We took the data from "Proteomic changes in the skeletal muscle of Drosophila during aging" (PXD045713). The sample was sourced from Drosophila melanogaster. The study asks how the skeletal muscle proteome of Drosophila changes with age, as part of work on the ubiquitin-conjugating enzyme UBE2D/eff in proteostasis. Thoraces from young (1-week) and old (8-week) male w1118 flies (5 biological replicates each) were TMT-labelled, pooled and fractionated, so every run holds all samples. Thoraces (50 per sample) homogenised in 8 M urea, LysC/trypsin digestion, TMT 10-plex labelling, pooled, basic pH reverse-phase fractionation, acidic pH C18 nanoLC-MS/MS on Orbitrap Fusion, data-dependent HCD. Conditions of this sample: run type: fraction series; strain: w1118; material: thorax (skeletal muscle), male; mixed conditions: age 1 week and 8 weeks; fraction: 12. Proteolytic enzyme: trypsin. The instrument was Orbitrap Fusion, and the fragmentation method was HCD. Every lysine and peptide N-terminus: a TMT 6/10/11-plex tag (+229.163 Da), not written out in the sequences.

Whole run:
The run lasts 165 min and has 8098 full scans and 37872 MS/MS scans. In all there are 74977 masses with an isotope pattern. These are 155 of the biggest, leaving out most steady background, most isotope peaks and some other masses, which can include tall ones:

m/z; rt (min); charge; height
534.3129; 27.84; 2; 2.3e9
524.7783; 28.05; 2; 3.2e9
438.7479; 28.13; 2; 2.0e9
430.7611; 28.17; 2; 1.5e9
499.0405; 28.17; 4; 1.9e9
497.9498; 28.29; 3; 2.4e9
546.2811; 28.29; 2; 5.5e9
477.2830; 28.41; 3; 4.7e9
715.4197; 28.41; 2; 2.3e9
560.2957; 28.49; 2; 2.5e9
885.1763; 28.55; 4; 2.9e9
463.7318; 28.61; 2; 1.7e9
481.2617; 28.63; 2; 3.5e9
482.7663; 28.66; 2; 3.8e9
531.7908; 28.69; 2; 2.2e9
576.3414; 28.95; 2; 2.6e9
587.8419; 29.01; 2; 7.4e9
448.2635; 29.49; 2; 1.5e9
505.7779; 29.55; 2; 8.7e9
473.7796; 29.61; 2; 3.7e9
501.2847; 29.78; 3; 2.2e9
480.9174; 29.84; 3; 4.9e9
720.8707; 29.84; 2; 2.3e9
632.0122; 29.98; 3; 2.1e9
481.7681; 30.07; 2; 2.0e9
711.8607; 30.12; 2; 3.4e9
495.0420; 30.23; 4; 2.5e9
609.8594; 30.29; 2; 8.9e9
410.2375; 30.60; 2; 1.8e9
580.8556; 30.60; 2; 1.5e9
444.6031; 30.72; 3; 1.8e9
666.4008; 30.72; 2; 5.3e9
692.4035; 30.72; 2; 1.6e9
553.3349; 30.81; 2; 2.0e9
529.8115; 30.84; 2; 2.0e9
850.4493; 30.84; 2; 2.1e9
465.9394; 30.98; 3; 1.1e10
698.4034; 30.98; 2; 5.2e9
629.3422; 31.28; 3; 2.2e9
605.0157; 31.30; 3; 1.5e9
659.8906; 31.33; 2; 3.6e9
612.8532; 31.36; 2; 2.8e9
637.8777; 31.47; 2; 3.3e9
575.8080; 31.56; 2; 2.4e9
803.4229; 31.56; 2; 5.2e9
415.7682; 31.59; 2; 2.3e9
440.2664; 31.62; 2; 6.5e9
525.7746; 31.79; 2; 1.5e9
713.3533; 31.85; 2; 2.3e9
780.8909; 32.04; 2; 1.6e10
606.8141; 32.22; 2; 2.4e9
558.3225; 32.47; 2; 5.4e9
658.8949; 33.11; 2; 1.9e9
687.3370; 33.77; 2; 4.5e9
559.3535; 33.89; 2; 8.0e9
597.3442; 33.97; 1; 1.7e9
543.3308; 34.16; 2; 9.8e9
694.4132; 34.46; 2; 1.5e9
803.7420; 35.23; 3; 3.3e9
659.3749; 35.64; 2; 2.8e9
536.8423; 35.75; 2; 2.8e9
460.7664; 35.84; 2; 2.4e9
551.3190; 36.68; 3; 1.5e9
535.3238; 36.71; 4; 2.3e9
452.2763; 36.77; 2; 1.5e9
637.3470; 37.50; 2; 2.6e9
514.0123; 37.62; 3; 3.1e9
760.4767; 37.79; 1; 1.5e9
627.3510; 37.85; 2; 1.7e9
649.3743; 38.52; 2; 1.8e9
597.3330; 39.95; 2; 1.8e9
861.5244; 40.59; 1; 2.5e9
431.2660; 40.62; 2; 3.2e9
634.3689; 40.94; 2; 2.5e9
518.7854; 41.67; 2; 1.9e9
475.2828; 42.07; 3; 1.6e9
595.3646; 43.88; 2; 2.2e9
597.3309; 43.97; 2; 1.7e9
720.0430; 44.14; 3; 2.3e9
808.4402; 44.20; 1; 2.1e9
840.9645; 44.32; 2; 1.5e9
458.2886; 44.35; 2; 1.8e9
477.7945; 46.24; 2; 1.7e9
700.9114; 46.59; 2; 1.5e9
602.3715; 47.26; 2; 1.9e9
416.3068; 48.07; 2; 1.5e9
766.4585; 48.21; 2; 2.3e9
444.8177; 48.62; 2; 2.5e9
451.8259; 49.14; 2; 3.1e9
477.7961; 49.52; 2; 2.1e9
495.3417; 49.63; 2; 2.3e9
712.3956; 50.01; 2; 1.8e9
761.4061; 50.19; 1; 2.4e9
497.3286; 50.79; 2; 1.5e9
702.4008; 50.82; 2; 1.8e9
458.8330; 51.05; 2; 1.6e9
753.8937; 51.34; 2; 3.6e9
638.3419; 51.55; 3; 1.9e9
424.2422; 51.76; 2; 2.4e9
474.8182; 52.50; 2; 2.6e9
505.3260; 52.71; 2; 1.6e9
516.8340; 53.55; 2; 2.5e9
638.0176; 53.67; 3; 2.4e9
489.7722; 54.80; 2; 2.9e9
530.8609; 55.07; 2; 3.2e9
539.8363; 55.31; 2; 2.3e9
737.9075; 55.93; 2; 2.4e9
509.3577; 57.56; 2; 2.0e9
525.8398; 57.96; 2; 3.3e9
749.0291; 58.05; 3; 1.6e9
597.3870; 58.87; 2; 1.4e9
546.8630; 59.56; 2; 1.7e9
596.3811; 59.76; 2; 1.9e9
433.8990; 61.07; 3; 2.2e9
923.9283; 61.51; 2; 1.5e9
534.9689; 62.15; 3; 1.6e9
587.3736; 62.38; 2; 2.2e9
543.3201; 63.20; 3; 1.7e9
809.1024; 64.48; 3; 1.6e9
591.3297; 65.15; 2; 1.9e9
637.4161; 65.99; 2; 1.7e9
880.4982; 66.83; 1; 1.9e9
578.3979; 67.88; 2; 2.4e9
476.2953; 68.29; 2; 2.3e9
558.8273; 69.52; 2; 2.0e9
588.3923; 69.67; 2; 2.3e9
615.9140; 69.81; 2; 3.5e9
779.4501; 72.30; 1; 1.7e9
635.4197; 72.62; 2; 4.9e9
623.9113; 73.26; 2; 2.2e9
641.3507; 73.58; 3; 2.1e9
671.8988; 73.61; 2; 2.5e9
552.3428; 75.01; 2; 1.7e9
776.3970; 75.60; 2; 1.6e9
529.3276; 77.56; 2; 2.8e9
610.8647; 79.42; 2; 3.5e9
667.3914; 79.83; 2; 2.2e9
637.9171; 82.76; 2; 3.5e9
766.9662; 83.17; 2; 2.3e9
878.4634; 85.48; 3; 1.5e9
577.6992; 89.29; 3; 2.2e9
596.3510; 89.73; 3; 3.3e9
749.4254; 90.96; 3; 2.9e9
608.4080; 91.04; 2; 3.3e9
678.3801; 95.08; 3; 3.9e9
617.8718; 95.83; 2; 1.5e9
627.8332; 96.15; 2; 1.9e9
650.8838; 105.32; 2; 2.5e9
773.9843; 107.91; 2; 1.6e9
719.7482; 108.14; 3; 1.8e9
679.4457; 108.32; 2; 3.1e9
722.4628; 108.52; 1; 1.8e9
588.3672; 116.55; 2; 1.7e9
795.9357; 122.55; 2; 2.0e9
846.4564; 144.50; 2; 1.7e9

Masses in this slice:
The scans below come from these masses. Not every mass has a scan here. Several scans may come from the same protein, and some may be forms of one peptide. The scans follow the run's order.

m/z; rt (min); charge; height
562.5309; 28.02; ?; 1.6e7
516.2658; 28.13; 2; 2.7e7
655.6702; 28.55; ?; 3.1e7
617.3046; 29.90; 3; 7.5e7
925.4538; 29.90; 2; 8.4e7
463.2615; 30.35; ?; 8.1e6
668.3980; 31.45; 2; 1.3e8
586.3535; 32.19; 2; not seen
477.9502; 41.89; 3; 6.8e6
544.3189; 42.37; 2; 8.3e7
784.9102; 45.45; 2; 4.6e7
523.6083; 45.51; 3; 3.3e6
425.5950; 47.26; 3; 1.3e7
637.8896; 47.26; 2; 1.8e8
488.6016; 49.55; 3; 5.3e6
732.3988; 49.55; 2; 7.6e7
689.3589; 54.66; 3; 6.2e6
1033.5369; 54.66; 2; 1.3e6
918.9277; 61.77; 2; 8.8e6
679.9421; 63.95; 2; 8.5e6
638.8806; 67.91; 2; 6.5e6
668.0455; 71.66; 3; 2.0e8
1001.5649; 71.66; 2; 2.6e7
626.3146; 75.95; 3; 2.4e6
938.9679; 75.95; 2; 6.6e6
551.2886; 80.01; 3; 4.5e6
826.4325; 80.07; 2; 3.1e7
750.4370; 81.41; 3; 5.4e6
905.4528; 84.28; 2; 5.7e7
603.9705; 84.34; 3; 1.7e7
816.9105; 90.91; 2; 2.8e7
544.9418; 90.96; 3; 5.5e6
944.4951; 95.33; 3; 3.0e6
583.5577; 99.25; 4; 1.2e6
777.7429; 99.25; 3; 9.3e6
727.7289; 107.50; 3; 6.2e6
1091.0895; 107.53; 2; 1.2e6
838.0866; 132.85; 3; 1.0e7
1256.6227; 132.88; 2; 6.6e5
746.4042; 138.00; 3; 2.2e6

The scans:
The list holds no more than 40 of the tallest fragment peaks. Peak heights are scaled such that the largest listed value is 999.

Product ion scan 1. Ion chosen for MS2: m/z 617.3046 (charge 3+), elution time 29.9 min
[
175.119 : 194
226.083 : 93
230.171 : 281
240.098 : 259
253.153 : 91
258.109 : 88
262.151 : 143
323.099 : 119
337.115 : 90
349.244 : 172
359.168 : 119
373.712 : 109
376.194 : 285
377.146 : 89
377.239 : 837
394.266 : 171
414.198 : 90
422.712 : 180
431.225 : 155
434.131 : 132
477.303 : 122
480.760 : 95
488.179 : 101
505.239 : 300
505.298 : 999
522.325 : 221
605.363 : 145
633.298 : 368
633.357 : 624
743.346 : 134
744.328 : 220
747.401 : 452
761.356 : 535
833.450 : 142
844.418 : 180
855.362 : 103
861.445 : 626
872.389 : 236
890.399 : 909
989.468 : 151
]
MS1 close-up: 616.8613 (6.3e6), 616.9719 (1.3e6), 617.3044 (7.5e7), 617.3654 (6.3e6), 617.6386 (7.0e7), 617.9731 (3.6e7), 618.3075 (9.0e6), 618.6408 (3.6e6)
Potential peptides:
1. FQQNNVEQQENSR | 0.99
Identified fragments:
175.119,y1
262.151,y2
376.194,y3
505.239,y4
633.298,y5
761.356,y6
890.399,y7
989.468,y8
377.239,b1
505.298,b2
633.357,b3
747.401,b4
861.445,b5
359.168,y3-NH3
743.346,y6-H2O
744.328,y6-NH3
872.389,y7-H2O
844.418,b5-NH3
349.244,a1
477.303,a2
605.363,a3
833.450,a5
240.098,internal-EQ-H2O
258.109,internal-EQ
230.171,whole tag

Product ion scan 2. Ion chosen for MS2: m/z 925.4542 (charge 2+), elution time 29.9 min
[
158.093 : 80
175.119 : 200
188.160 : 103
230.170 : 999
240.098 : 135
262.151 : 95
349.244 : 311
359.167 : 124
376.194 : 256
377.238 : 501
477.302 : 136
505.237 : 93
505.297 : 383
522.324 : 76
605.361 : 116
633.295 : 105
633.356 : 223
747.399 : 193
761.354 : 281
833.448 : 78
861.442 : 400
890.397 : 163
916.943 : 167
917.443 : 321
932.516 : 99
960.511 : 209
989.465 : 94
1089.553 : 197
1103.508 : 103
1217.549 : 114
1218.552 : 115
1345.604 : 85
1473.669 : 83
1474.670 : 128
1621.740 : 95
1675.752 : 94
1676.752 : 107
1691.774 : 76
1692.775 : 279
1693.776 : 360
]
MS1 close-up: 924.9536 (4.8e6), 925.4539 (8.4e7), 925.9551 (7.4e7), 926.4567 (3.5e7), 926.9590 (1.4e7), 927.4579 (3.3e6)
The same neutral mass as scan 1, in a different charge state and at about the same time. Shared peaks include scan 1's y1, y2, y3, y4, y5, y6, y7 and y8.
Potential peptides:
1. FQQNNVEQQENSR | 0.99
Identified fragments:
175.119,y1
262.151,y2
376.194,y3
505.237,y4
633.295,y5
761.354,y6
890.397,y7
989.465,y8
1103.508,y9
1217.549,y10
1345.604,y11
1473.669,y12
377.238,b1
505.297,b2
633.356,b3
747.399,b4
861.442,b5
960.511,b6
1089.553,b7
158.093,y1-NH3
359.167,y3-NH3
349.244,a1
477.302,a2
605.361,a3
833.448,a5
932.516,a6
916.943,prec-NH3++
230.170,whole tag
917.443,prec-NH3++ M+1
1218.552,y10 M+1
1474.670,y12 M+1

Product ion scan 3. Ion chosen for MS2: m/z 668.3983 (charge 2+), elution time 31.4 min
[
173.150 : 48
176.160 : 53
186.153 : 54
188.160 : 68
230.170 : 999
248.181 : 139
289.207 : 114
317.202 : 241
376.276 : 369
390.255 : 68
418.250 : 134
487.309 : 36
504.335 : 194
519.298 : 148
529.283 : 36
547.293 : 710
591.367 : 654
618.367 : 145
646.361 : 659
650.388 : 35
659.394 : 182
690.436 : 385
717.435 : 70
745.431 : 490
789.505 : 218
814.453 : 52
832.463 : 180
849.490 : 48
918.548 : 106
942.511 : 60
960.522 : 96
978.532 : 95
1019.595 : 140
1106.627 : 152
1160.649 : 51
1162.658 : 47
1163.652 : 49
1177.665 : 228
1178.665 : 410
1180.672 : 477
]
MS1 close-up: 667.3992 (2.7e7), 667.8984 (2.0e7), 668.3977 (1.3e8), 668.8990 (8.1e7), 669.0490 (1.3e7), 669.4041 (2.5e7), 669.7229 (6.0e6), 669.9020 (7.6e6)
Potential peptides:
1. STEVVSQK | 0.99
Identified fragments:
376.276,y1
504.335,y2
591.367,y3
690.436,y4
789.505,y5
918.548,y6
1019.595,y7
317.202,b1
418.250,b2
547.293,b3
646.361,b4
745.431,b5
832.463,b6
960.522,b7
487.309,y2-NH3
529.283,b3-H2O
814.453,b6-H2O
942.511,b7-H2O
289.207,a1
390.255,a2
519.298,a3
618.367,a4
717.435,a5
659.394,prec-H2O++
230.170,whole tag

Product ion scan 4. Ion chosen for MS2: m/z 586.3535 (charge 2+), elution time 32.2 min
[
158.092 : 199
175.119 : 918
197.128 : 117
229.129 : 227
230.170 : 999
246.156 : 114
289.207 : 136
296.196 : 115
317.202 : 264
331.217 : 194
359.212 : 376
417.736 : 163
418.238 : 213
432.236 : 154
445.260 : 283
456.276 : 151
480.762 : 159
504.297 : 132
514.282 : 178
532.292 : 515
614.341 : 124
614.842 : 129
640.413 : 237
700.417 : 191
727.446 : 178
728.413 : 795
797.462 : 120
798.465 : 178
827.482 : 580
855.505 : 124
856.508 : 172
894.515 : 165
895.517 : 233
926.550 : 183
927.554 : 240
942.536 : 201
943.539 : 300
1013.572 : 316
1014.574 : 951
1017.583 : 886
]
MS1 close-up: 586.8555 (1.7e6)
Potential peptides:
1. SQSPVVVAR | 0.99
Identified fragments:
175.119,y1
246.156,y2
640.413,y6
727.446,y7
855.505,y8
317.202,b1
445.260,b2
532.292,b3
728.413,b5
827.482,b6
926.550,b7
158.092,y1-NH3
229.129,y2-NH3
514.282,b3-H2O
289.207,a1
504.297,a3
700.417,a5
197.128,internal-PV
296.196,internal-PVV
230.170,whole tag

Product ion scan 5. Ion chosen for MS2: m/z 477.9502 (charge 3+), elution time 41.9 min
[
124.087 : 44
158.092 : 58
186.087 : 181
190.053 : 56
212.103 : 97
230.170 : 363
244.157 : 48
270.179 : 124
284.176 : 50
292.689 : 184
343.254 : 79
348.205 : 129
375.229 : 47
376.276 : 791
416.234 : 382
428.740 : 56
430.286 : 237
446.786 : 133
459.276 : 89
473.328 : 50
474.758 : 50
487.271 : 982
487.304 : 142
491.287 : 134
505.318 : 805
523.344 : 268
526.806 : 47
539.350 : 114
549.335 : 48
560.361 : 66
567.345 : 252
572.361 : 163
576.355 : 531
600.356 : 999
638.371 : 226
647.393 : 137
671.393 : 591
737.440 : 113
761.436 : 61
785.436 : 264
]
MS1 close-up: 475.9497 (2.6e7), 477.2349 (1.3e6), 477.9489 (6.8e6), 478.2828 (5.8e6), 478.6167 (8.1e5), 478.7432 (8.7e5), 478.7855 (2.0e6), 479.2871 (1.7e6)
Potential peptides:
1. ISHQVDFK | 0.99
Identified fragments:
376.276,y1
523.344,y2
638.371,y3
737.440,y4
343.254,b1
430.286,b2
567.345,b3
284.176,b3++
348.205,b4++
549.335,b3-H2O
539.350,a3
230.170,whole tag

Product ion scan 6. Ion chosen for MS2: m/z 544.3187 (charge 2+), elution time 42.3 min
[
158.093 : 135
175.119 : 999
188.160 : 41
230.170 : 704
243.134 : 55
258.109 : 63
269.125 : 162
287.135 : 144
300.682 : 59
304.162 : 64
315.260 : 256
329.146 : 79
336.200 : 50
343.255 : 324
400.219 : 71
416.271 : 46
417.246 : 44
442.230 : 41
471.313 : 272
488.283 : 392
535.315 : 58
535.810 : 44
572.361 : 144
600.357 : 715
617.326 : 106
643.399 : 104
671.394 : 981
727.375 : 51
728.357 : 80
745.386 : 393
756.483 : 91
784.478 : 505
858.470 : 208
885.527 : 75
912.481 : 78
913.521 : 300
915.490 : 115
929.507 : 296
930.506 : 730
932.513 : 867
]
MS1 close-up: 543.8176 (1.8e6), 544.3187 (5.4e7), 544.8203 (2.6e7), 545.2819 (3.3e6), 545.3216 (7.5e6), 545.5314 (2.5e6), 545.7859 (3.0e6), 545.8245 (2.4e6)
Potential peptides:
1. IQEALER | 0.99
Identified fragments:
175.119,y1
304.162,y2
417.246,y3
488.283,y4
617.326,y5
745.386,y6
343.255,b1
471.313,b2
600.357,b3
671.394,b4
784.478,b5
913.521,b6
158.093,y1-NH3
287.135,y2-NH3
400.219,y3-NH3
727.375,y6-H2O
728.357,y6-NH3
315.260,a1
572.361,a3
643.399,a4
756.483,a5
885.527,a6
535.315,prec-H2O++
535.810,prec-NH3++
243.134,internal-LE
258.109,internal-QE
329.146,internal-QEA
442.230,internal-QEAL
230.170,whole tag

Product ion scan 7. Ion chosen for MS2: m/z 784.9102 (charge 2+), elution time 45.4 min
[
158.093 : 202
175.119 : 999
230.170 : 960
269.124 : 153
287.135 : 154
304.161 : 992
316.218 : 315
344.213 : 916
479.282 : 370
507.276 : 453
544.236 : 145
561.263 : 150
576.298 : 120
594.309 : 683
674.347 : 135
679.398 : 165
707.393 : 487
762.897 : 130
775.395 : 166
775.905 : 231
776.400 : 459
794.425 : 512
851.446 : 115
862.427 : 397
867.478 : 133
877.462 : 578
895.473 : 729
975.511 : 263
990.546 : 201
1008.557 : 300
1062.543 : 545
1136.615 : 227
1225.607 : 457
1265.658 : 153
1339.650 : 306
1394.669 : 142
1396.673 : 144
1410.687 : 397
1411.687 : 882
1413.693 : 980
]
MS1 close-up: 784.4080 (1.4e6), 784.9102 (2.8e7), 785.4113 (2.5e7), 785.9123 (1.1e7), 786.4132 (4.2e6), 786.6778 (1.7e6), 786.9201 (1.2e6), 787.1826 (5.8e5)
Potential peptides:
1. NYSLSTIQEER | 0.99
Identified fragments:
175.119,y1
304.161,y2
561.263,y4
674.347,y5
775.395,y6
862.427,y7
975.511,y8
1062.543,y9
1225.607,y10
344.213,b1
507.276,b2
594.309,b3
707.393,b4
794.425,b5
895.473,b6
1008.557,b7
1136.615,b8
1265.658,b9
158.093,y1-NH3
287.135,y2-NH3
544.236,y4-NH3
576.298,b3-H2O
877.462,b6-H2O
990.546,b7-H2O
316.218,a1
479.282,a2
679.398,a4
867.478,a6
775.905,prec-H2O++
776.400,prec-NH3++
230.170,whole tag

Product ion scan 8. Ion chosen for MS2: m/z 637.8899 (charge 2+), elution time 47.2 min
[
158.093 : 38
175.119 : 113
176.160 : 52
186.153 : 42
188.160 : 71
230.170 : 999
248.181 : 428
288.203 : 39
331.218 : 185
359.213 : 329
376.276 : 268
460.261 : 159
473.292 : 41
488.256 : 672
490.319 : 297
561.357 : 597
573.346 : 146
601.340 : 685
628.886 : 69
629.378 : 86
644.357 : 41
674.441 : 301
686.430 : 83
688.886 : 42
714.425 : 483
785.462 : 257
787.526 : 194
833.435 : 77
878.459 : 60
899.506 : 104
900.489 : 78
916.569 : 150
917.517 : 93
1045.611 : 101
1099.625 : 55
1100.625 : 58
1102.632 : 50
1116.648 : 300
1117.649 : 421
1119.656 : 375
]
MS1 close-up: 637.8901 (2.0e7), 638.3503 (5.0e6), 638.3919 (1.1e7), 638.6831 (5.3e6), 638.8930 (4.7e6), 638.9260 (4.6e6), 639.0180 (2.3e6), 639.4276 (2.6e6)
Potential peptides:
1. EELIANK | 0.99
Identified fragments:
376.276,y1
490.319,y2
561.357,y3
674.441,y4
787.526,y5
916.569,y6
359.213,b1
488.256,b2
601.340,b3
714.425,b4
785.462,b5
899.506,b6
473.292,y2-NH3
331.218,a1
460.261,a2
573.346,a3
686.430,a4
628.886,prec-H2O++
629.378,prec-NH3++
230.170,whole tag

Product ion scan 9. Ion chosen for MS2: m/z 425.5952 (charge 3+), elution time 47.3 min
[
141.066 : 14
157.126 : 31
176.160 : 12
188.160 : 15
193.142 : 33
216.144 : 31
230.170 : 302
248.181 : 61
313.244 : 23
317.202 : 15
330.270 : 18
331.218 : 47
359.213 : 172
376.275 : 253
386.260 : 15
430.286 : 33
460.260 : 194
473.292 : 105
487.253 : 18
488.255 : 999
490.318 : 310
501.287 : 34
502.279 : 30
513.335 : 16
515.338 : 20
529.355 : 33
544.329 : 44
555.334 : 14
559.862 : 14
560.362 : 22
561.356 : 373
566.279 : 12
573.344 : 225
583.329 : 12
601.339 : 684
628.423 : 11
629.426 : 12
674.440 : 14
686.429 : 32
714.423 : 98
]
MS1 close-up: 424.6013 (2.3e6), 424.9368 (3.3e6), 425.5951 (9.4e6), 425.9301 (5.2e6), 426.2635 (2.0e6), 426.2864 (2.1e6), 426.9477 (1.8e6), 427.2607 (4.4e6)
Same neutral mass as scan 8, in a different charge state and at about the same time. The peaks in common include scan 8's b1, b2, b3, b4, y1, y2, y3 and y4.
Potential peptides:
1. EELIANK | 0.99
Identified fragments:
376.275,y1
490.318,y2
561.356,y3
674.440,y4
359.213,b1
488.255,b2
601.339,b3
714.423,b4
473.292,y2-NH3
544.329,y3-NH3
583.329,b3-H2O
331.218,a1
460.260,a2
573.344,a3
686.429,a4
230.170,whole tag

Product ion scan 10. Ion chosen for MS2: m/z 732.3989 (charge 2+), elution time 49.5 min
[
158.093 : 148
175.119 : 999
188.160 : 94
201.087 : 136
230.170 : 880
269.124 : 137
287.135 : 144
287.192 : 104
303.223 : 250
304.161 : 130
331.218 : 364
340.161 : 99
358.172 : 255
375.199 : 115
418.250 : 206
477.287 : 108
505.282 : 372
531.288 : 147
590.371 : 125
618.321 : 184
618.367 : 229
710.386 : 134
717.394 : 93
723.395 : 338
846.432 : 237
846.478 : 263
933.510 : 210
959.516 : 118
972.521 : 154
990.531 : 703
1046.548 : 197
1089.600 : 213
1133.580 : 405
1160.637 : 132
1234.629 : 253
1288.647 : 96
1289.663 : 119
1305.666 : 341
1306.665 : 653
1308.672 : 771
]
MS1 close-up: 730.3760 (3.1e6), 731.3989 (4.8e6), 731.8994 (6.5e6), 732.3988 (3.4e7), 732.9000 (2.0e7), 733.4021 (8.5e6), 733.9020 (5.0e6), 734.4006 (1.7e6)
Potential peptides:
1. TSSIDLSGVAER | 0.99
Identified fragments:
175.119,y1
304.161,y2
375.199,y3
531.288,y5
618.321,y6
846.432,y8
959.516,y9
1046.548,y10
1133.580,y11
331.218,b1
418.250,b2
505.282,b3
618.367,b4
846.478,b6
933.510,b7
990.531,b8
1089.600,b9
1160.637,b10
158.093,y1-NH3
287.135,y2-NH3
358.172,y3-NH3
972.521,b8-H2O
303.223,a1
477.287,a3
590.371,a4
723.395,prec-H2O++
201.087,internal-AE
230.170,whole tag

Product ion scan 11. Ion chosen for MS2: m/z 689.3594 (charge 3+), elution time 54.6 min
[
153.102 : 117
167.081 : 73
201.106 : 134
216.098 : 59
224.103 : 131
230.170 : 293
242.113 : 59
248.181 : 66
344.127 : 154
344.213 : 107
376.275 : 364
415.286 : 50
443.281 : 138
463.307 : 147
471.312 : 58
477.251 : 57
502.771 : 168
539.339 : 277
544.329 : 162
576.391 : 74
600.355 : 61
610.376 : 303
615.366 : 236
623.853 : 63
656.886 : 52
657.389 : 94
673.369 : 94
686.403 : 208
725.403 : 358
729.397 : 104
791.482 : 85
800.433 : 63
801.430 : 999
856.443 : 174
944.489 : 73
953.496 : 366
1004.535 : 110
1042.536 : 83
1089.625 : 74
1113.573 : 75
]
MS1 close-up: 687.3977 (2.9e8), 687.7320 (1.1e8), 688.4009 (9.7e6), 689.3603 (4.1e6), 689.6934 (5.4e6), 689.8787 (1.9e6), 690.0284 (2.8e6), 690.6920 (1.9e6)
Potential peptides:
1. NVTAADPSGAPMDAYK | 0.99
Identified fragments:
376.275,y1
539.339,y2
610.376,y3
725.403,y4
856.443,y5
953.496,y6
477.251,y6++
344.213,b1
443.281,b2
544.329,b3
615.366,b4
686.403,b5
801.430,b6
1042.536,b9
1113.573,b10
415.286,a2
216.098,internal-SGA
224.103,internal-PSG-H2O
242.113,internal-PSG
344.127,internal-PMD
230.170,whole tag

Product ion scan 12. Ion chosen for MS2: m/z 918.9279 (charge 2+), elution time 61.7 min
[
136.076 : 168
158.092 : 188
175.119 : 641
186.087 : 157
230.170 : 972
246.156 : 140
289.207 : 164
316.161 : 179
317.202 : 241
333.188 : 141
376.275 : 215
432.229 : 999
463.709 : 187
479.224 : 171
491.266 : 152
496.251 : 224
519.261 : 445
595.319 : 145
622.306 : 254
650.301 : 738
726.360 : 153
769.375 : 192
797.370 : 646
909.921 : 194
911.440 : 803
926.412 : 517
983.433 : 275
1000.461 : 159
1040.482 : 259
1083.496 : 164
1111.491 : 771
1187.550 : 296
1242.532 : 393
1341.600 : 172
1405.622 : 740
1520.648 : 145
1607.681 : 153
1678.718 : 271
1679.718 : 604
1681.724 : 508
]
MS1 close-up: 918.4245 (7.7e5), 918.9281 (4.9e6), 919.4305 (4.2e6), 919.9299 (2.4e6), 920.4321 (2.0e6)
Potential peptides:
1. SDSMFEGQMVYSAR | 0.99
Identified fragments:
175.119,y1
246.156,y2
333.188,y3
496.251,y4
595.319,y5
726.360,y6
911.440,y8
1040.482,y9
1187.550,y10
1405.622,y12
1520.648,y13
317.202,b1
432.229,b2
519.261,b3
650.301,b4
797.370,b5
926.412,b6
983.433,b7
1111.491,b8
1242.532,b9
1341.600,b10
158.092,y1-NH3
316.161,y3-NH3
479.224,y4-NH3
289.207,a1
491.266,a3
622.306,a4
769.375,a5
1083.496,a8
909.921,prec-H2O++
186.087,internal-GQ
136.076,immonium Y
230.170,whole tag

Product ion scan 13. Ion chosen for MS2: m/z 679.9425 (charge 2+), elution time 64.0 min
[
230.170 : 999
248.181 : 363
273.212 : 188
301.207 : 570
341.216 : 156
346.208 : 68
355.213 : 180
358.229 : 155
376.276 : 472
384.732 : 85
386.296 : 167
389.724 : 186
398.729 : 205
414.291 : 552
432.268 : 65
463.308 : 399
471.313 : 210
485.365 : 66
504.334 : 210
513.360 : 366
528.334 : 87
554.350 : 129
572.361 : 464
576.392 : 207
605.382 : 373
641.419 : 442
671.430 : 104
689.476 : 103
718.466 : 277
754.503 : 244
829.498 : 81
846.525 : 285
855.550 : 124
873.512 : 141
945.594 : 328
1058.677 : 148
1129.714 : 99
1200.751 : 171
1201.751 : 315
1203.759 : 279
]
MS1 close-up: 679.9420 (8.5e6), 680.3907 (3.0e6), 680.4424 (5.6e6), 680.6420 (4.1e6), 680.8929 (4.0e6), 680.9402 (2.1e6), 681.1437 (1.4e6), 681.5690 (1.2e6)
Potential peptides:
1. AIVQLTQK | 0.99
Identified fragments:
376.276,y1
504.334,y2
605.382,y3
718.466,y4
846.525,y5
945.594,y6
1058.677,y7
301.207,b1
414.291,b2
513.360,b3
641.419,b4
754.503,b5
855.550,b6
829.498,y5-NH3
273.212,a1
386.296,a2
485.365,a3
671.430,prec-NH3++
341.216,internal-IVQ
230.170,whole tag

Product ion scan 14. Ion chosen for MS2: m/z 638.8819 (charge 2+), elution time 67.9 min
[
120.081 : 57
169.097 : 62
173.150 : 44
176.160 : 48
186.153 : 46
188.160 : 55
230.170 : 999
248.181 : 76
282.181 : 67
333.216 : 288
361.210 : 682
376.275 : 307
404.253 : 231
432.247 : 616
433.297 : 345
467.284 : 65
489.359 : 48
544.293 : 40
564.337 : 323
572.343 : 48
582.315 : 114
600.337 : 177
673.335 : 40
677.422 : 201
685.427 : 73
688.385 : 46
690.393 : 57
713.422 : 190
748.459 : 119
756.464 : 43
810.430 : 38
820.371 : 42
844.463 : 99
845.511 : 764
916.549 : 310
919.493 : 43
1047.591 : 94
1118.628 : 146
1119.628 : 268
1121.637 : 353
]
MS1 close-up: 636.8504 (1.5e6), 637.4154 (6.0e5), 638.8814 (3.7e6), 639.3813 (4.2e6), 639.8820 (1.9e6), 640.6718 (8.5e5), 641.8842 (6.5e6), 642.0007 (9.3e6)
Potential peptides:
1. MAPALMGK | 0.99
Identified fragments:
376.275,y1
433.297,y2
564.337,y3
677.422,y4
748.459,y5
845.511,y6
916.549,y7
361.210,b1
432.247,b2
600.337,b4
713.422,b5
844.463,b6
333.216,a1
404.253,a2
572.343,a4
685.427,a5
169.097,internal-AP
282.181,internal-PAL
230.170,whole tag

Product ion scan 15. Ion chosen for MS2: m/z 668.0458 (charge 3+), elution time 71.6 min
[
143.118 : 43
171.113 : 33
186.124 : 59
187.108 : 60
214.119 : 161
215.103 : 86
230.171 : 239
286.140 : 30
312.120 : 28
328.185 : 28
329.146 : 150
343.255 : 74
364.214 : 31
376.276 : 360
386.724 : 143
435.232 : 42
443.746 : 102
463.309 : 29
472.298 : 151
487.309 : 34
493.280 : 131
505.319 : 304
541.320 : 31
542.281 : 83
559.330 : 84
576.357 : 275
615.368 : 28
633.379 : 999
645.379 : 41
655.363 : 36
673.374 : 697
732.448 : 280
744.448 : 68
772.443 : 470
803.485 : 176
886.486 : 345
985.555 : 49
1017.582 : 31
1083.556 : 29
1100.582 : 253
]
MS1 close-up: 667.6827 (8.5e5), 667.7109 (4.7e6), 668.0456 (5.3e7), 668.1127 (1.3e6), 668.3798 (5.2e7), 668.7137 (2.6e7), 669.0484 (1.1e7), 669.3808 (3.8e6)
Potential peptides:
1. IESNVNVDVAVGAEK | 0.99
Identified fragments:
376.276,y1
505.319,y2
576.357,y3
633.379,y4
732.448,y5
803.485,y6
1017.582,y8
343.255,b1
472.298,b2
559.330,b3
673.374,b4
772.443,b5
886.486,b6
985.555,b7
1100.582,b8
487.309,y2-H2O
615.368,y4-H2O
541.320,b3-H2O
655.363,b4-H2O
1083.556,b8-NH3
645.379,a4
744.448,a5
143.118,internal-VA-CO
171.113,internal-VA
186.124,internal-NV-CO
187.108,internal-VD-CO
214.119,internal-NV
215.103,internal-VD
286.140,internal-DVA
329.146,internal-NVD
230.171,whole tag

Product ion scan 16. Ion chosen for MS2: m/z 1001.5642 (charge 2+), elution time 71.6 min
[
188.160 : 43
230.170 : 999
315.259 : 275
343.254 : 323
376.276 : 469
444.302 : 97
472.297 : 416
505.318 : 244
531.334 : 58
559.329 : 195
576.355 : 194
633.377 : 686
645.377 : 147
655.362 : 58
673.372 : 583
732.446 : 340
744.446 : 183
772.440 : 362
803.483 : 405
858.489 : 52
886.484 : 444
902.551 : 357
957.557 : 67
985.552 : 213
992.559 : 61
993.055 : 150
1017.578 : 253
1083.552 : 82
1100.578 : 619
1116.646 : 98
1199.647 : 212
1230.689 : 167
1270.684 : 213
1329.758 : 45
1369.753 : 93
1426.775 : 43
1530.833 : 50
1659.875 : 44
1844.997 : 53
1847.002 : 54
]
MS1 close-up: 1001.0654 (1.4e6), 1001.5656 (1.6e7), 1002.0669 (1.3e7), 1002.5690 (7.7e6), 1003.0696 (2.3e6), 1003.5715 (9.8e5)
The same neutral mass as scan 15, at another charge and at about the same time. Recurring here: scan 15's b8, y1, y2, y3, y4, y5, y6 and y8.
Potential peptides:
1. IESNVNVDVAVGAEK | 0.99
Identified fragments:
376.276,y1
505.318,y2
576.355,y3
633.377,y4
732.446,y5
803.483,y6
902.551,y7
1017.578,y8
1116.646,y9
1230.689,y10
1329.758,y11
1530.833,y13
1659.875,y14
343.254,b1
472.297,b2
559.329,b3
673.372,b4
772.440,b5
886.484,b6
985.552,b7
1100.578,b8
1199.647,b9
1270.684,b10
1369.753,b11
1426.775,b12
655.362,b4-H2O
1083.552,b8-NH3
315.259,a1
444.302,a2
531.334,a3
645.377,a4
744.446,a5
858.489,a6
957.557,a7
992.559,prec-H2O++
993.055,prec-NH3++
230.170,whole tag

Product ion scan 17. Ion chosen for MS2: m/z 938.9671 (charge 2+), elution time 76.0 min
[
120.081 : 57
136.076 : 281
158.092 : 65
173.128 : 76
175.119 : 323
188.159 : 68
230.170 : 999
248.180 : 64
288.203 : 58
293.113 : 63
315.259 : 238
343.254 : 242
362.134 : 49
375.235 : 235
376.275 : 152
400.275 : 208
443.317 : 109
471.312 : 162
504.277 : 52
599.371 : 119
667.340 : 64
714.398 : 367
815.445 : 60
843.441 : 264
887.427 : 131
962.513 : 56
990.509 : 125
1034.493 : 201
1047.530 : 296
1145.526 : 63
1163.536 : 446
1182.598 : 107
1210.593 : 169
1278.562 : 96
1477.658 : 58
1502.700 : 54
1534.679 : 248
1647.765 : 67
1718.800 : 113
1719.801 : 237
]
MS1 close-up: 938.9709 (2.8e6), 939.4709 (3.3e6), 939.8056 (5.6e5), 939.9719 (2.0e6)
Potential peptides:
1. LGAQDEFGYYESIR | 0.99
Identified fragments:
175.119,y1
288.203,y2
375.235,y3
504.277,y4
667.340,y5
887.427,y7
1034.493,y8
1163.536,y9
1278.562,y10
1477.658,y12
1534.679,y13
343.254,b1
400.275,b2
471.312,b3
599.371,b4
714.398,b5
843.441,b6
990.509,b7
1047.530,b8
1210.593,b9
1502.700,b11
158.092,y1-NH3
1145.526,y9-H2O
315.259,a1
443.317,a3
815.445,a6
962.513,a7
1182.598,a9
293.113,internal-YE
120.081,immonium F
136.076,immonium Y
230.170,whole tag

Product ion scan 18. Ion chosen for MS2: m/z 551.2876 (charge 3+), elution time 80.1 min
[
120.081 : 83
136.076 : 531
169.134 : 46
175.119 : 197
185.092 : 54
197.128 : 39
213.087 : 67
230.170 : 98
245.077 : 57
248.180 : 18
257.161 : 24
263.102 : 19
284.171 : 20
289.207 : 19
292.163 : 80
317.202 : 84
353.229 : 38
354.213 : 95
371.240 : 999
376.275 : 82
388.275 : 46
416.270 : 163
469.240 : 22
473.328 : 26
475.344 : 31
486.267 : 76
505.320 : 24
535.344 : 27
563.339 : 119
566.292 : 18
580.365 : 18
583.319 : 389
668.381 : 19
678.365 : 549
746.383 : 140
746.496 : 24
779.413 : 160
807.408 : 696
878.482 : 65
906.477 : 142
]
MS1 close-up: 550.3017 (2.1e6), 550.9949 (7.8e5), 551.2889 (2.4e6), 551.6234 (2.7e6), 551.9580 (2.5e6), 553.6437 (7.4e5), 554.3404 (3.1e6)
Potential peptides:
1. SVFDEVYPDPVR | 0.99
Identified fragments:
175.119,y1
371.240,y3
486.267,y4
583.319,y5
292.163,y5++
746.383,y6
317.202,b1
416.270,b2
563.339,b3
678.365,b4
807.408,b5
906.477,b6
257.161,y2-NH3
353.229,y3-H2O
354.213,y3-NH3
469.240,y4-NH3
566.292,y5-NH3
289.207,a1
388.275,a2
535.344,a3
779.413,a5
878.482,a6
169.134,internal-PV-CO
185.092,internal-PD-CO
197.128,internal-PV
213.087,internal-PD
245.077,internal-DE
263.102,internal-FD
120.081,immonium F
136.076,immonium Y
230.170,whole tag

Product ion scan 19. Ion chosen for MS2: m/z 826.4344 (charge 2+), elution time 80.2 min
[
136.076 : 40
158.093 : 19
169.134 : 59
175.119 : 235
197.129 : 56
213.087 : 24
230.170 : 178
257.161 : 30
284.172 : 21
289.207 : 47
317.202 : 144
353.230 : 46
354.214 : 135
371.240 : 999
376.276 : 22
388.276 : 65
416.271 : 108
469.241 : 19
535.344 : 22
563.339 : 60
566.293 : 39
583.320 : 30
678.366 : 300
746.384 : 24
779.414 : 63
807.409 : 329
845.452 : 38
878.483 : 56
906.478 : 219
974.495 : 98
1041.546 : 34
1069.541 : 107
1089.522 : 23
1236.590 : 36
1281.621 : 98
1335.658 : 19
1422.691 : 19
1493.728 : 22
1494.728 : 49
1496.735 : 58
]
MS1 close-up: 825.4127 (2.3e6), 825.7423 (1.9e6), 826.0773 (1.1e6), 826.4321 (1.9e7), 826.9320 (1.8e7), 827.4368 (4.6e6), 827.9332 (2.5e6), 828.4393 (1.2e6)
Same neutral mass as scan 18, in a different charge state and at about the same time. Shared peaks include that scan's b3, b4, b5, b6, y1, y3, y5 and y6.
Potential peptides:
1. SVFDEVYPDPVR | 0.90
Identified fragments:
175.119,y1
371.240,y3
583.320,y5
746.384,y6
845.452,y7
974.495,y8
1089.522,y9
1236.590,y10
1335.658,y11
317.202,b1
416.271,b2
563.339,b3
678.366,b4
807.409,b5
906.478,b6
1069.541,b7
1281.621,b9
158.093,y1-NH3
257.161,y2-NH3
353.230,y3-H2O
354.214,y3-NH3
469.241,y4-NH3
566.293,y5-NH3
289.207,a1
388.276,a2
535.344,a3
779.414,a5
878.483,a6
1041.546,a7
169.134,internal-PV-CO
197.129,internal-PV
213.087,internal-PD
136.076,immonium Y
230.170,whole tag

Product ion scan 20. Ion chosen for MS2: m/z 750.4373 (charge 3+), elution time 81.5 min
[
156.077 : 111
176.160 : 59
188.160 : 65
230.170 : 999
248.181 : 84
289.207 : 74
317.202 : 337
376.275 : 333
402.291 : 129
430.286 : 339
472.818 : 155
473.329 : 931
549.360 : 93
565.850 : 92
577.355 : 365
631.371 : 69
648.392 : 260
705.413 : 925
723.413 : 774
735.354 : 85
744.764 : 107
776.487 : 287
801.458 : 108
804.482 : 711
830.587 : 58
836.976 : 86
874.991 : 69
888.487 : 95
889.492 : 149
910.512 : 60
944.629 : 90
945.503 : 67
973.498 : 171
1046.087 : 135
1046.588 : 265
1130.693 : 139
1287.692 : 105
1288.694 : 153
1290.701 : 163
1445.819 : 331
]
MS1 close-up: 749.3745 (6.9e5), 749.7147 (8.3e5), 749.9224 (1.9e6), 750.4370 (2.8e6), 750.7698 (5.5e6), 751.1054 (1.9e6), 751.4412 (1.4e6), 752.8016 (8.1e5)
Potential peptides:
1. SLFAGVPSMGENKPK | 0.99
Identified fragments:
376.275,y1
473.329,y2
830.587,y3
944.629,y4
472.818,y4++
1130.693,y6
565.850,y6++
631.371,y7++
1445.819,y9
723.413,y9++
801.458,y11++
836.976,y12++
910.512,y13++
317.202,b1
430.286,b2
577.355,b3
648.392,b4
705.413,b5
804.482,b6
289.207,a1
402.291,a2
549.360,a3
776.487,a6
744.764,prec-NH3+++
230.170,whole tag

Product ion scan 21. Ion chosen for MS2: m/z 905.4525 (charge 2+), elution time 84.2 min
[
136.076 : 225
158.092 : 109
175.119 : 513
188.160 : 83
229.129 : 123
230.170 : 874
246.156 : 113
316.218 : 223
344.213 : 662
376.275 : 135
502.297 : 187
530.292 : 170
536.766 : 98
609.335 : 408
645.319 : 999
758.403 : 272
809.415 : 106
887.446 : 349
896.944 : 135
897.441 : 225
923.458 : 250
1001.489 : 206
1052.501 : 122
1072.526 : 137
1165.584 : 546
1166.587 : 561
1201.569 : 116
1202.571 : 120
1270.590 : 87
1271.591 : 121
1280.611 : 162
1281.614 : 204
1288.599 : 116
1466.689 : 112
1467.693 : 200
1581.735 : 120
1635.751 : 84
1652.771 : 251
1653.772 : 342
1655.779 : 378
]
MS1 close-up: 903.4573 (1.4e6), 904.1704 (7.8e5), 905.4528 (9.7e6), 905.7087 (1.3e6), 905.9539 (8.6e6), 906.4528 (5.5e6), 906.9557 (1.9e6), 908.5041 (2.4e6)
Potential peptides:
1. NWDLENAESYIAR | 0.99
Identified fragments:
175.119,y1
246.156,y2
609.335,y5
809.415,y7
923.458,y8
1052.501,y9
1165.584,y10
1280.611,y11
1466.689,y12
344.213,b1
530.292,b2
645.319,b3
758.403,b4
887.446,b5
1001.489,b6
1072.526,b7
1201.569,b8
1288.599,b9
158.092,y1-NH3
229.129,y2-NH3
1270.590,b9-H2O
316.218,a1
502.297,a2
896.944,prec-NH3++
136.076,immonium Y
230.170,whole tag
897.441,prec-NH3++ M+1
1166.587,y10 M+1
1202.571,b8 M+1
1271.591,b9-H2O M+1
1281.614,y11 M+1

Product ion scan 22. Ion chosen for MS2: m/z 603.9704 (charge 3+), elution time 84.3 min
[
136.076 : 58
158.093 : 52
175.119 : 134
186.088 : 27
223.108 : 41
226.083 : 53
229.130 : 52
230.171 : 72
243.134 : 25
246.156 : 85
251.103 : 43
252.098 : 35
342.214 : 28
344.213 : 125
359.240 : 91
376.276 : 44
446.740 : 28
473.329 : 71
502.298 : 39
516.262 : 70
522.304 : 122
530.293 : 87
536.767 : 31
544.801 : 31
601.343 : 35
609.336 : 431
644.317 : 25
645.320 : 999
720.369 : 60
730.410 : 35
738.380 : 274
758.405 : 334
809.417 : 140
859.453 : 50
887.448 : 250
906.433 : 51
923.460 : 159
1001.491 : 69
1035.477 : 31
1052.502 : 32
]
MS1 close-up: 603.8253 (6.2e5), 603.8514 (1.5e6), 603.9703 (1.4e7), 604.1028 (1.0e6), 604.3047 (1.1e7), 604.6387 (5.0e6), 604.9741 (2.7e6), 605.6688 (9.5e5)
The same neutral mass as scan 21, at another charge and at about the same time. Shared peaks include that scan's b5, b6, y1, y2, y5, y7, y8 and y9.
Potential peptides:
1. NWDLENAESYIAR | 0.99
Identified fragments:
175.119,y1
246.156,y2
359.240,y3
522.304,y4
609.336,y5
738.380,y6
809.417,y7
923.460,y8
1052.502,y9
344.213,b1
530.293,b2
645.320,b3
758.405,b4
887.448,b5
1001.491,b6
158.093,y1-NH3
229.130,y2-NH3
342.214,y3-NH3
720.369,y6-H2O
906.433,y8-NH3
1035.477,y9-NH3
502.298,a2
730.410,a4
859.453,a5
186.088,internal-NA
223.108,internal-SY-CO
243.134,internal-LE
251.103,internal-SY
136.076,immonium Y
230.171,whole tag

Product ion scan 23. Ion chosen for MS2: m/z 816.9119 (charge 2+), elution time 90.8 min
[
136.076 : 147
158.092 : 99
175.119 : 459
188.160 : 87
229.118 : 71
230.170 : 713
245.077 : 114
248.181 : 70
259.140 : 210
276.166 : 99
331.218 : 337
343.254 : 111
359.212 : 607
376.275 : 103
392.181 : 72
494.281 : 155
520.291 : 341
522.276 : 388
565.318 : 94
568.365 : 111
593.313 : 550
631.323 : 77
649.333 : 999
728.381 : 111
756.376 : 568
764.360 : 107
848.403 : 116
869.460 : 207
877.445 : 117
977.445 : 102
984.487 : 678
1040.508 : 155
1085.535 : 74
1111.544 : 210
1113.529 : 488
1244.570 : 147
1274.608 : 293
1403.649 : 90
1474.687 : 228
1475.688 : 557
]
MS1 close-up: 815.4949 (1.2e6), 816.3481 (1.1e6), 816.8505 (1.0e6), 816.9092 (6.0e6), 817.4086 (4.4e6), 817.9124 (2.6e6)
Potential peptides:
1. EYAYLDEMLTR | 0.99
Identified fragments:
175.119,y1
276.166,y2
520.291,y4
649.333,y5
764.360,y6
877.445,y7
1040.508,y8
1111.544,y9
1274.608,y10
359.212,b1
522.276,b2
593.313,b3
756.376,b4
869.460,b5
984.487,b6
1113.529,b7
1244.570,b8
158.092,y1-NH3
259.140,y2-NH3
631.323,y5-H2O
331.218,a1
494.281,a2
565.318,a3
728.381,a4
1085.535,a7
229.118,internal-LD
245.077,internal-DE
392.181,internal-YLD
136.076,immonium Y
230.170,whole tag

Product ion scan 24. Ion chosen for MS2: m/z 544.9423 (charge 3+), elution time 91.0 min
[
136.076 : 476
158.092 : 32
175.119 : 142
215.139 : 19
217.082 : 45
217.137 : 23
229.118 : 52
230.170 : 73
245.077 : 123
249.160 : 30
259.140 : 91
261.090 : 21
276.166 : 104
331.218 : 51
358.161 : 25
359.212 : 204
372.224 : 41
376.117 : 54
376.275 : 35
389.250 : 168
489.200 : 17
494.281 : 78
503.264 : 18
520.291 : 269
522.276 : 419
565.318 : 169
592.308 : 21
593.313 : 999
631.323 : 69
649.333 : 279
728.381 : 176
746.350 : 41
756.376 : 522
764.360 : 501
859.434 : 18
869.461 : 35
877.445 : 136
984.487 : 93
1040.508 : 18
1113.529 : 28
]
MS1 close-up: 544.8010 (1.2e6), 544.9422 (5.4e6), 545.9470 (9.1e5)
The same neutral mass as scan 23, at another charge and at about the same time. Shared peaks include that scan's b7, y1, y2, y4, y5, y6, y7 and y8.
Potential peptides:
1. EYAYLDEMLTR | 0.99
Identified fragments:
175.119,y1
276.166,y2
389.250,y3
520.291,y4
649.333,y5
764.360,y6
877.445,y7
1040.508,y8
359.212,b1
522.276,b2
593.313,b3
756.376,b4
869.461,b5
984.487,b6
1113.529,b7
158.092,y1-NH3
259.140,y2-NH3
372.224,y3-NH3
503.264,y4-NH3
631.323,y5-H2O
746.350,y6-H2O
859.434,y7-H2O
331.218,a1
494.281,a2
565.318,a3
728.381,a4
215.139,internal-LT
217.082,internal-DE-CO
229.118,internal-LD
245.077,internal-DE
261.090,internal-EM
358.161,internal-LDE
376.117,internal-DEM
489.200,internal-LDEM
136.076,immonium Y
230.170,whole tag

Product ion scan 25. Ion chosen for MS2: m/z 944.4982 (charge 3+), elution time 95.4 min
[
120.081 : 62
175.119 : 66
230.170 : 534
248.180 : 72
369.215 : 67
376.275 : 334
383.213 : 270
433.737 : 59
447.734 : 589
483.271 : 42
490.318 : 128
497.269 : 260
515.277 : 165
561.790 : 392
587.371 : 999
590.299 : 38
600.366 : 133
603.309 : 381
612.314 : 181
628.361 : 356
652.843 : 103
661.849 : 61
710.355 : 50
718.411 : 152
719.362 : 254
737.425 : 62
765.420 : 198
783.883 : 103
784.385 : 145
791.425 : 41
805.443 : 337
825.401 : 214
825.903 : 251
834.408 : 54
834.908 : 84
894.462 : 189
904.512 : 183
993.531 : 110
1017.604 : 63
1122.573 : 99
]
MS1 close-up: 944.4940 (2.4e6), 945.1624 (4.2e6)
Potential peptides:
1. GNNLHEVETVDETFLVSMPNK | 0.90
Identified fragments:
376.275,y1
490.318,y2
587.371,y3
718.411,y4
805.443,y5
904.512,y6
1017.604,y7
515.277,b3
628.361,b4
765.420,b5
383.213,b5++
894.462,b6
447.734,b6++
993.531,b7
497.269,b7++
1122.573,b8
561.790,b8++
612.314,b9++
661.849,b10++
719.362,b11++
783.883,b12++
834.408,b13++
603.309,b9-H2O++
652.843,b10-H2O++
710.355,b11-H2O++
825.401,b13-H2O++
600.366,a4
737.425,a5
120.081,immonium F
230.170,whole tag
784.385,b12++ M+1
825.903,b13-H2O++ M+1
834.908,b13++ M+1

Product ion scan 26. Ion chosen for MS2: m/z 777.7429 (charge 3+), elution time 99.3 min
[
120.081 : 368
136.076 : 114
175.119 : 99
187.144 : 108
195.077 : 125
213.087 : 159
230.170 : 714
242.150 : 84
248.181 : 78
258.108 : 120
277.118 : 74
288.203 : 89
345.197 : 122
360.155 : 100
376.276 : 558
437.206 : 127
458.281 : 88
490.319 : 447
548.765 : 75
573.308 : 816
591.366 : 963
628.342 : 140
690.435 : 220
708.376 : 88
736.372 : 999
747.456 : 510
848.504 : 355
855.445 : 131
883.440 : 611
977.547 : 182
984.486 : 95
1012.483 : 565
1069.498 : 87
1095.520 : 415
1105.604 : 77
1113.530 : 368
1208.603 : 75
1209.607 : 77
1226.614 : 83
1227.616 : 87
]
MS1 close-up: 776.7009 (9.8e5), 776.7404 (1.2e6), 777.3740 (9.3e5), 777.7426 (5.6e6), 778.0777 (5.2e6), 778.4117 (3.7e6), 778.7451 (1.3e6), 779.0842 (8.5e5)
Potential peptides:
1. DLDYFETLQETGVTNK | 0.99
Identified fragments:
376.276,y1
490.319,y2
591.366,y3
690.435,y4
747.456,y5
848.504,y6
977.547,y7
1105.604,y8
345.197,b1
458.281,b2
573.308,b3
736.372,b4
883.440,b5
1012.483,b6
1113.530,b7
1226.614,b8
1095.520,b7-H2O
1208.603,b8-H2O
708.376,a4
855.445,a5
984.486,a6
242.150,internal-LQ
258.108,internal-QE
277.118,internal-FE
120.081,immonium F
136.076,immonium Y
230.170,whole tag
1209.607,b8-H2O M+1
1227.616,b8 M+1

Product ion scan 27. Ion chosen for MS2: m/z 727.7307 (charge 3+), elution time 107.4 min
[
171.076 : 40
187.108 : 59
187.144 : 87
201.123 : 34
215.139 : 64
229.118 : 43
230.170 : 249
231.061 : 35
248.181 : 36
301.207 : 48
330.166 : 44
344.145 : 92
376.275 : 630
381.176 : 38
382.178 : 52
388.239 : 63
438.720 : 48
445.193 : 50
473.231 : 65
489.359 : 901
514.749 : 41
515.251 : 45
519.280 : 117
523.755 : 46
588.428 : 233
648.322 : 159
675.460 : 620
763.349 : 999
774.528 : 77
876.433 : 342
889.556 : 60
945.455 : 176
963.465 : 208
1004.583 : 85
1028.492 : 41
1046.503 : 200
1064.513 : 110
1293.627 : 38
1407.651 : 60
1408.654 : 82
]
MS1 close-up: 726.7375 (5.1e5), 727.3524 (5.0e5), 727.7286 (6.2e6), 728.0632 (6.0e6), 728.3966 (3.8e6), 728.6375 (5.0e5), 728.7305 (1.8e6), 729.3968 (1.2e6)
Potential peptides:
1. ASMEDLSTLDDVSVLK | 0.99
Identified fragments:
376.275,y1
489.359,y2
588.428,y3
675.460,y4
774.528,y5
889.556,y6
1004.583,y7
301.207,b1
388.239,b2
519.280,b3
648.322,b4
763.349,b5
876.433,b6
963.465,b7
1064.513,b8
1407.651,b11
945.455,b7-H2O
1046.503,b8-H2O
187.108,internal-VS
187.144,internal-TL-CO
201.123,internal-LS
215.139,internal-TL
229.118,internal-DL
231.061,internal-DD
330.166,internal-TLD
344.145,internal-LDD
445.193,internal-EDLS
230.170,whole tag
1408.654,b11 M+1

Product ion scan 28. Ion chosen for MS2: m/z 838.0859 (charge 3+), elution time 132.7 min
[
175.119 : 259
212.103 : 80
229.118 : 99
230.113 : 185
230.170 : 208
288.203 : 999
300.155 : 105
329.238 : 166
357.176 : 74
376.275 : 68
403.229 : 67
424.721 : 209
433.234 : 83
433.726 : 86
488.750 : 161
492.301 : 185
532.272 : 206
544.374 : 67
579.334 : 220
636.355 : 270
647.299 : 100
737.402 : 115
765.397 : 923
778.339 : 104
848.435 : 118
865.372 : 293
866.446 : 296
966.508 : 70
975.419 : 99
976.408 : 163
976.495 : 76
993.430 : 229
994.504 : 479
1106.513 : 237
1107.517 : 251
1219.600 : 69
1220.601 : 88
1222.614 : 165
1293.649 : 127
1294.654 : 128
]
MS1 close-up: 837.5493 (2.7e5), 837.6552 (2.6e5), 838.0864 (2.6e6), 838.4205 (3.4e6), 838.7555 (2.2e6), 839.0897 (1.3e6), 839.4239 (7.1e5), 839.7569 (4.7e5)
Potential peptides:
1. VYSGETQIDALIQSMDEDIR | 0.99
Identified fragments:
175.119,y1
288.203,y2
403.229,y3
532.272,y4
647.299,y5
778.339,y6
865.372,y7
993.430,y8
1106.513,y9
1219.600,y10
329.238,b1
492.301,b2
579.334,b3
636.355,b4
765.397,b5
866.446,b6
994.504,b7
1222.614,b9
1293.649,b10
975.419,y8-H2O
976.408,y8-NH3
848.435,b6-H2O
976.495,b7-H2O
737.402,a5
966.508,a7
212.103,internal-TQ-H2O
229.118,internal-ID
230.113,internal-TQ
300.155,internal-IDA
357.176,internal-QID
230.170,whole tag
1107.517,y9 M+1
1220.601,y10 M+1
1294.654,b10 M+1

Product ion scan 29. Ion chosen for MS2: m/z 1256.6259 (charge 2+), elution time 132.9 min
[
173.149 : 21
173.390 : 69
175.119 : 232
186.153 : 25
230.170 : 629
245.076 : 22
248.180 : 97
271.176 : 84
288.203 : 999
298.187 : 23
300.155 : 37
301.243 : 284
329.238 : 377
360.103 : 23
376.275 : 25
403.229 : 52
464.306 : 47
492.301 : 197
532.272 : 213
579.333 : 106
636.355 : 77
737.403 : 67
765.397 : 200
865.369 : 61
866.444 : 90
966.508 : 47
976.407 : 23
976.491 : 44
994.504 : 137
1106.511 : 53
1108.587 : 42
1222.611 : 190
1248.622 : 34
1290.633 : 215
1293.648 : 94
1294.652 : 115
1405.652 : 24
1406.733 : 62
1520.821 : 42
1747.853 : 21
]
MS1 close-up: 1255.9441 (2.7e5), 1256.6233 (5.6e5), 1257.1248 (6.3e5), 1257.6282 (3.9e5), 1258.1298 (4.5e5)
Same neutral mass as scan 28, at another charge and at about the same time. The peaks in common include scan 28's b9, b10, y1, y2, y3, y4, y7 and y9.
Potential peptides:
1. VYSGETQIDALIQSMDEDIR | 0.99
Identified fragments:
175.119,y1
288.203,y2
403.229,y3
532.272,y4
865.369,y7
1106.511,y9
1290.633,y11
1405.652,y12
1747.853,y15
329.238,b1
492.301,b2
579.333,b3
636.355,b4
765.397,b5
866.444,b6
994.504,b7
1222.611,b9
1293.648,b10
1406.733,b11
271.176,y2-NH3
976.407,y8-NH3
976.491,b7-H2O
301.243,a1
464.306,a2
737.403,a5
966.508,a7
245.076,internal-DE
300.155,internal-IDA
360.103,internal-DED
230.170,whole tag
1294.652,b10 M+1

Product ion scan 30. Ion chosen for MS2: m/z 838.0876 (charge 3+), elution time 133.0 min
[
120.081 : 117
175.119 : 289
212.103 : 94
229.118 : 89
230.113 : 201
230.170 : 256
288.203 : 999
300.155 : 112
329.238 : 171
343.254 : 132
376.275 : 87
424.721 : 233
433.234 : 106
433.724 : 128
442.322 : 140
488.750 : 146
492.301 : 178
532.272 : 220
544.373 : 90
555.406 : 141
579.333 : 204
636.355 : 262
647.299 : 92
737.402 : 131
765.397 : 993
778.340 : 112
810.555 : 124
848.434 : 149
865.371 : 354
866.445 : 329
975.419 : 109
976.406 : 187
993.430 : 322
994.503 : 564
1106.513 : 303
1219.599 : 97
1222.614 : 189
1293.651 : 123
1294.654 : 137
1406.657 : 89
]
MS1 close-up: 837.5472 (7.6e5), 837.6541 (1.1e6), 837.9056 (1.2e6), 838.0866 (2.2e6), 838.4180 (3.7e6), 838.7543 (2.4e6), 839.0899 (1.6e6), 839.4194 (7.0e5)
Same neutral mass as scan 29, in a different charge state and at about the same time. The peaks in common include that scan's b7, b9, b10, y1, y2, y4, y7 and y9.
Potential peptides:
1. VYSGETQIDALIQSMDEDIR | 0.99
Identified fragments:
175.119,y1
288.203,y2
532.272,y4
647.299,y5
778.340,y6
865.371,y7
993.430,y8
1106.513,y9
1219.599,y10
329.238,b1
492.301,b2
579.333,b3
636.355,b4
765.397,b5
866.445,b6
994.503,b7
1222.614,b9
1293.651,b10
975.419,y8-H2O
976.406,y8-NH3
848.434,b6-H2O
737.402,a5
212.103,internal-TQ-H2O
229.118,internal-ID
230.113,internal-TQ
300.155,internal-IDA
230.170,whole tag
1294.654,b10 M+1

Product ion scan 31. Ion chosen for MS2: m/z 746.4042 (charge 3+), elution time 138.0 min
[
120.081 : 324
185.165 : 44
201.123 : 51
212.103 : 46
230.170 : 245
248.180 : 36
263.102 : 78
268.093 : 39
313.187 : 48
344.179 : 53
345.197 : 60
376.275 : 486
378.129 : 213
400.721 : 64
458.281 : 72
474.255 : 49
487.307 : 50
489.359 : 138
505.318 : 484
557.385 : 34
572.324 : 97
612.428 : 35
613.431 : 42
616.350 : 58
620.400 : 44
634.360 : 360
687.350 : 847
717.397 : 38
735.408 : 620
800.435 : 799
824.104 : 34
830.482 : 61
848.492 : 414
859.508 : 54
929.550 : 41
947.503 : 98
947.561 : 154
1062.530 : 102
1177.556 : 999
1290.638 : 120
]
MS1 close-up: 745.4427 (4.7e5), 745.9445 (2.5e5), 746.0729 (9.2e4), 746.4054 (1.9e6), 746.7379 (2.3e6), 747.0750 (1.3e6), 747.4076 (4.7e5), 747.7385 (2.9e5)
Potential peptides:
1. DINDLFDDIVLTEEK | 0.99
Identified fragments:
376.275,y1
505.318,y2
634.360,y3
735.408,y4
848.492,y5
947.561,y6
345.197,b1
458.281,b2
572.324,b3
687.350,b4
800.435,b5
947.503,b6
1062.530,b7
1177.556,b8
1290.638,b9
487.307,y2-H2O
616.350,y3-H2O
717.397,y4-H2O
830.482,y5-H2O
929.550,y6-H2O
263.102,internal-FD
344.179,internal-LTE
378.129,internal-FDD
120.081,immonium F
230.170,whole tag

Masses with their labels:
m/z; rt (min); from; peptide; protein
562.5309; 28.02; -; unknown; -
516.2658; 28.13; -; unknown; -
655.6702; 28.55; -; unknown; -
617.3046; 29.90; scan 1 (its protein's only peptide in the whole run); FQQNNVEQQENSR; gag (rests on one peptide)
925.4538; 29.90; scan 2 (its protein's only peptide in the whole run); FQQNNVEQQENSR; gag (rests on one peptide)
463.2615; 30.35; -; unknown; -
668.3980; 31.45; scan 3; STEVVSQK; Strn-Mlck
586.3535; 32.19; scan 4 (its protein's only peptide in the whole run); SQSPVVVAR; CAP (rests on one peptide)
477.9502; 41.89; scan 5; ISHQVDFK; Strn-Mlck
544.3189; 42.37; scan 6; IQEALER; Strn-Mlck
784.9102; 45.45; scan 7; NYSLSTIQEER; Strn-Mlck
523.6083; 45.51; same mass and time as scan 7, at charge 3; NYSLSTIQEER; Strn-Mlck
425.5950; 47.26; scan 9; EELIANK; Prat2
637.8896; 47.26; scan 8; EELIANK; Prat2
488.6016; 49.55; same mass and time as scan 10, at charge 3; TSSIDLSGVAER; Strn-Mlck
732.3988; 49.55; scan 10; TSSIDLSGVAER; Strn-Mlck
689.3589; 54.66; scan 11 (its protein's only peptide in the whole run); NVTAADPSGAPMDAYK; Nup133 (rests on one peptide)
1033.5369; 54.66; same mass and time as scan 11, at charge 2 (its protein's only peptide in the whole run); NVTAADPSGAPMDAYK; Nup133 (rests on one peptide)
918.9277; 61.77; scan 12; SDSMFEGQMVYSAR; Prat2
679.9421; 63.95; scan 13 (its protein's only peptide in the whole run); AIVQLTQK; LD03464p (Q52KA6) (rests on one peptide)
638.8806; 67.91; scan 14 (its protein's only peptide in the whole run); MAPALMGK; Fatty acyl-CoA reductase (Q9VG87) (rests on one peptide)
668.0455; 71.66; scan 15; IESNVNVDVAVGAEK; Strn-Mlck
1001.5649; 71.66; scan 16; IESNVNVDVAVGAEK; Strn-Mlck
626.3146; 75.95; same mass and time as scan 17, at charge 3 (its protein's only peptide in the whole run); LGAQDEFGYYESIR; Pdk1 (rests on one peptide)
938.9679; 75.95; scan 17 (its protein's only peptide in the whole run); LGAQDEFGYYESIR; Pdk1 (rests on one peptide)
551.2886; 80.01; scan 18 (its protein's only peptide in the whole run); SVFDEVYPDPVR; AlaRS (rests on one peptide)
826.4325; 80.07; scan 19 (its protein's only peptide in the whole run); SVFDEVYPDPVR; AlaRS (rests on one peptide)
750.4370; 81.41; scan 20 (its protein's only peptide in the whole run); SLFAGVPSMGENKPK; Surf4 (rests on one peptide)
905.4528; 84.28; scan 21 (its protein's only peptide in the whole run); NWDLENAESYIAR; FI19804p1 (I0E2K0) (rests on one peptide)
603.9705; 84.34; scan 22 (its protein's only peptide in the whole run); NWDLENAESYIAR; FI19804p1 (I0E2K0) (rests on one peptide)
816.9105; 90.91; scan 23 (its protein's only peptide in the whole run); EYAYLDEMLTR; stv (rests on one peptide)
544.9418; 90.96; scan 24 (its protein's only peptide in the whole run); EYAYLDEMLTR; stv (rests on one peptide)
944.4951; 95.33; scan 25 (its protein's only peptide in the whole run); GNNLHEVETVDETFLVSMPNK; CG31957 (rests on one peptide)
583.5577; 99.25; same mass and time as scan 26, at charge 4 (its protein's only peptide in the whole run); DLDYFETLQETGVTNK; RhoGAP19D (rests on one peptide)
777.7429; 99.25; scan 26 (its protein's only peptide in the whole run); DLDYFETLQETGVTNK; RhoGAP19D (rests on one peptide)
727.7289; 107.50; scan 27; ASMEDLSTLDDVSVLK; Strn-Mlck
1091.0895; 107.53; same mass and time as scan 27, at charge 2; ASMEDLSTLDDVSVLK; Strn-Mlck
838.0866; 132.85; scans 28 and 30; VYSGETQIDALIQSMDEDIR; Strn-Mlck
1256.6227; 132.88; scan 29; VYSGETQIDALIQSMDEDIR; Strn-Mlck
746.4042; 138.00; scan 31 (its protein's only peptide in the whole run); DINDLFDDIVLTEEK; GEO13458p1 (A1Z8U7) (rests on one peptide)

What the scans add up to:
- Scans 3, 5, 6, 7, 10, 15, 16, 27, 28, 29 and 30: 8 peptides of Stretchin-Mlck, isoform U (Strn-Mlck, A0A0B4KG35). These scans cover residues 738-748, 1080-1099, 1237-1243, 1696-1711, 2367-2374, 5969-5976, 6078-6092 and 6916-6927 of its 8255 residues.
- Scans 8, 9 and 12: 2 peptides of Amidophosphoribosyltransferase (Prat2, Q967S0). These scans cover residues 335-348 and 481-487 of its 547 residues.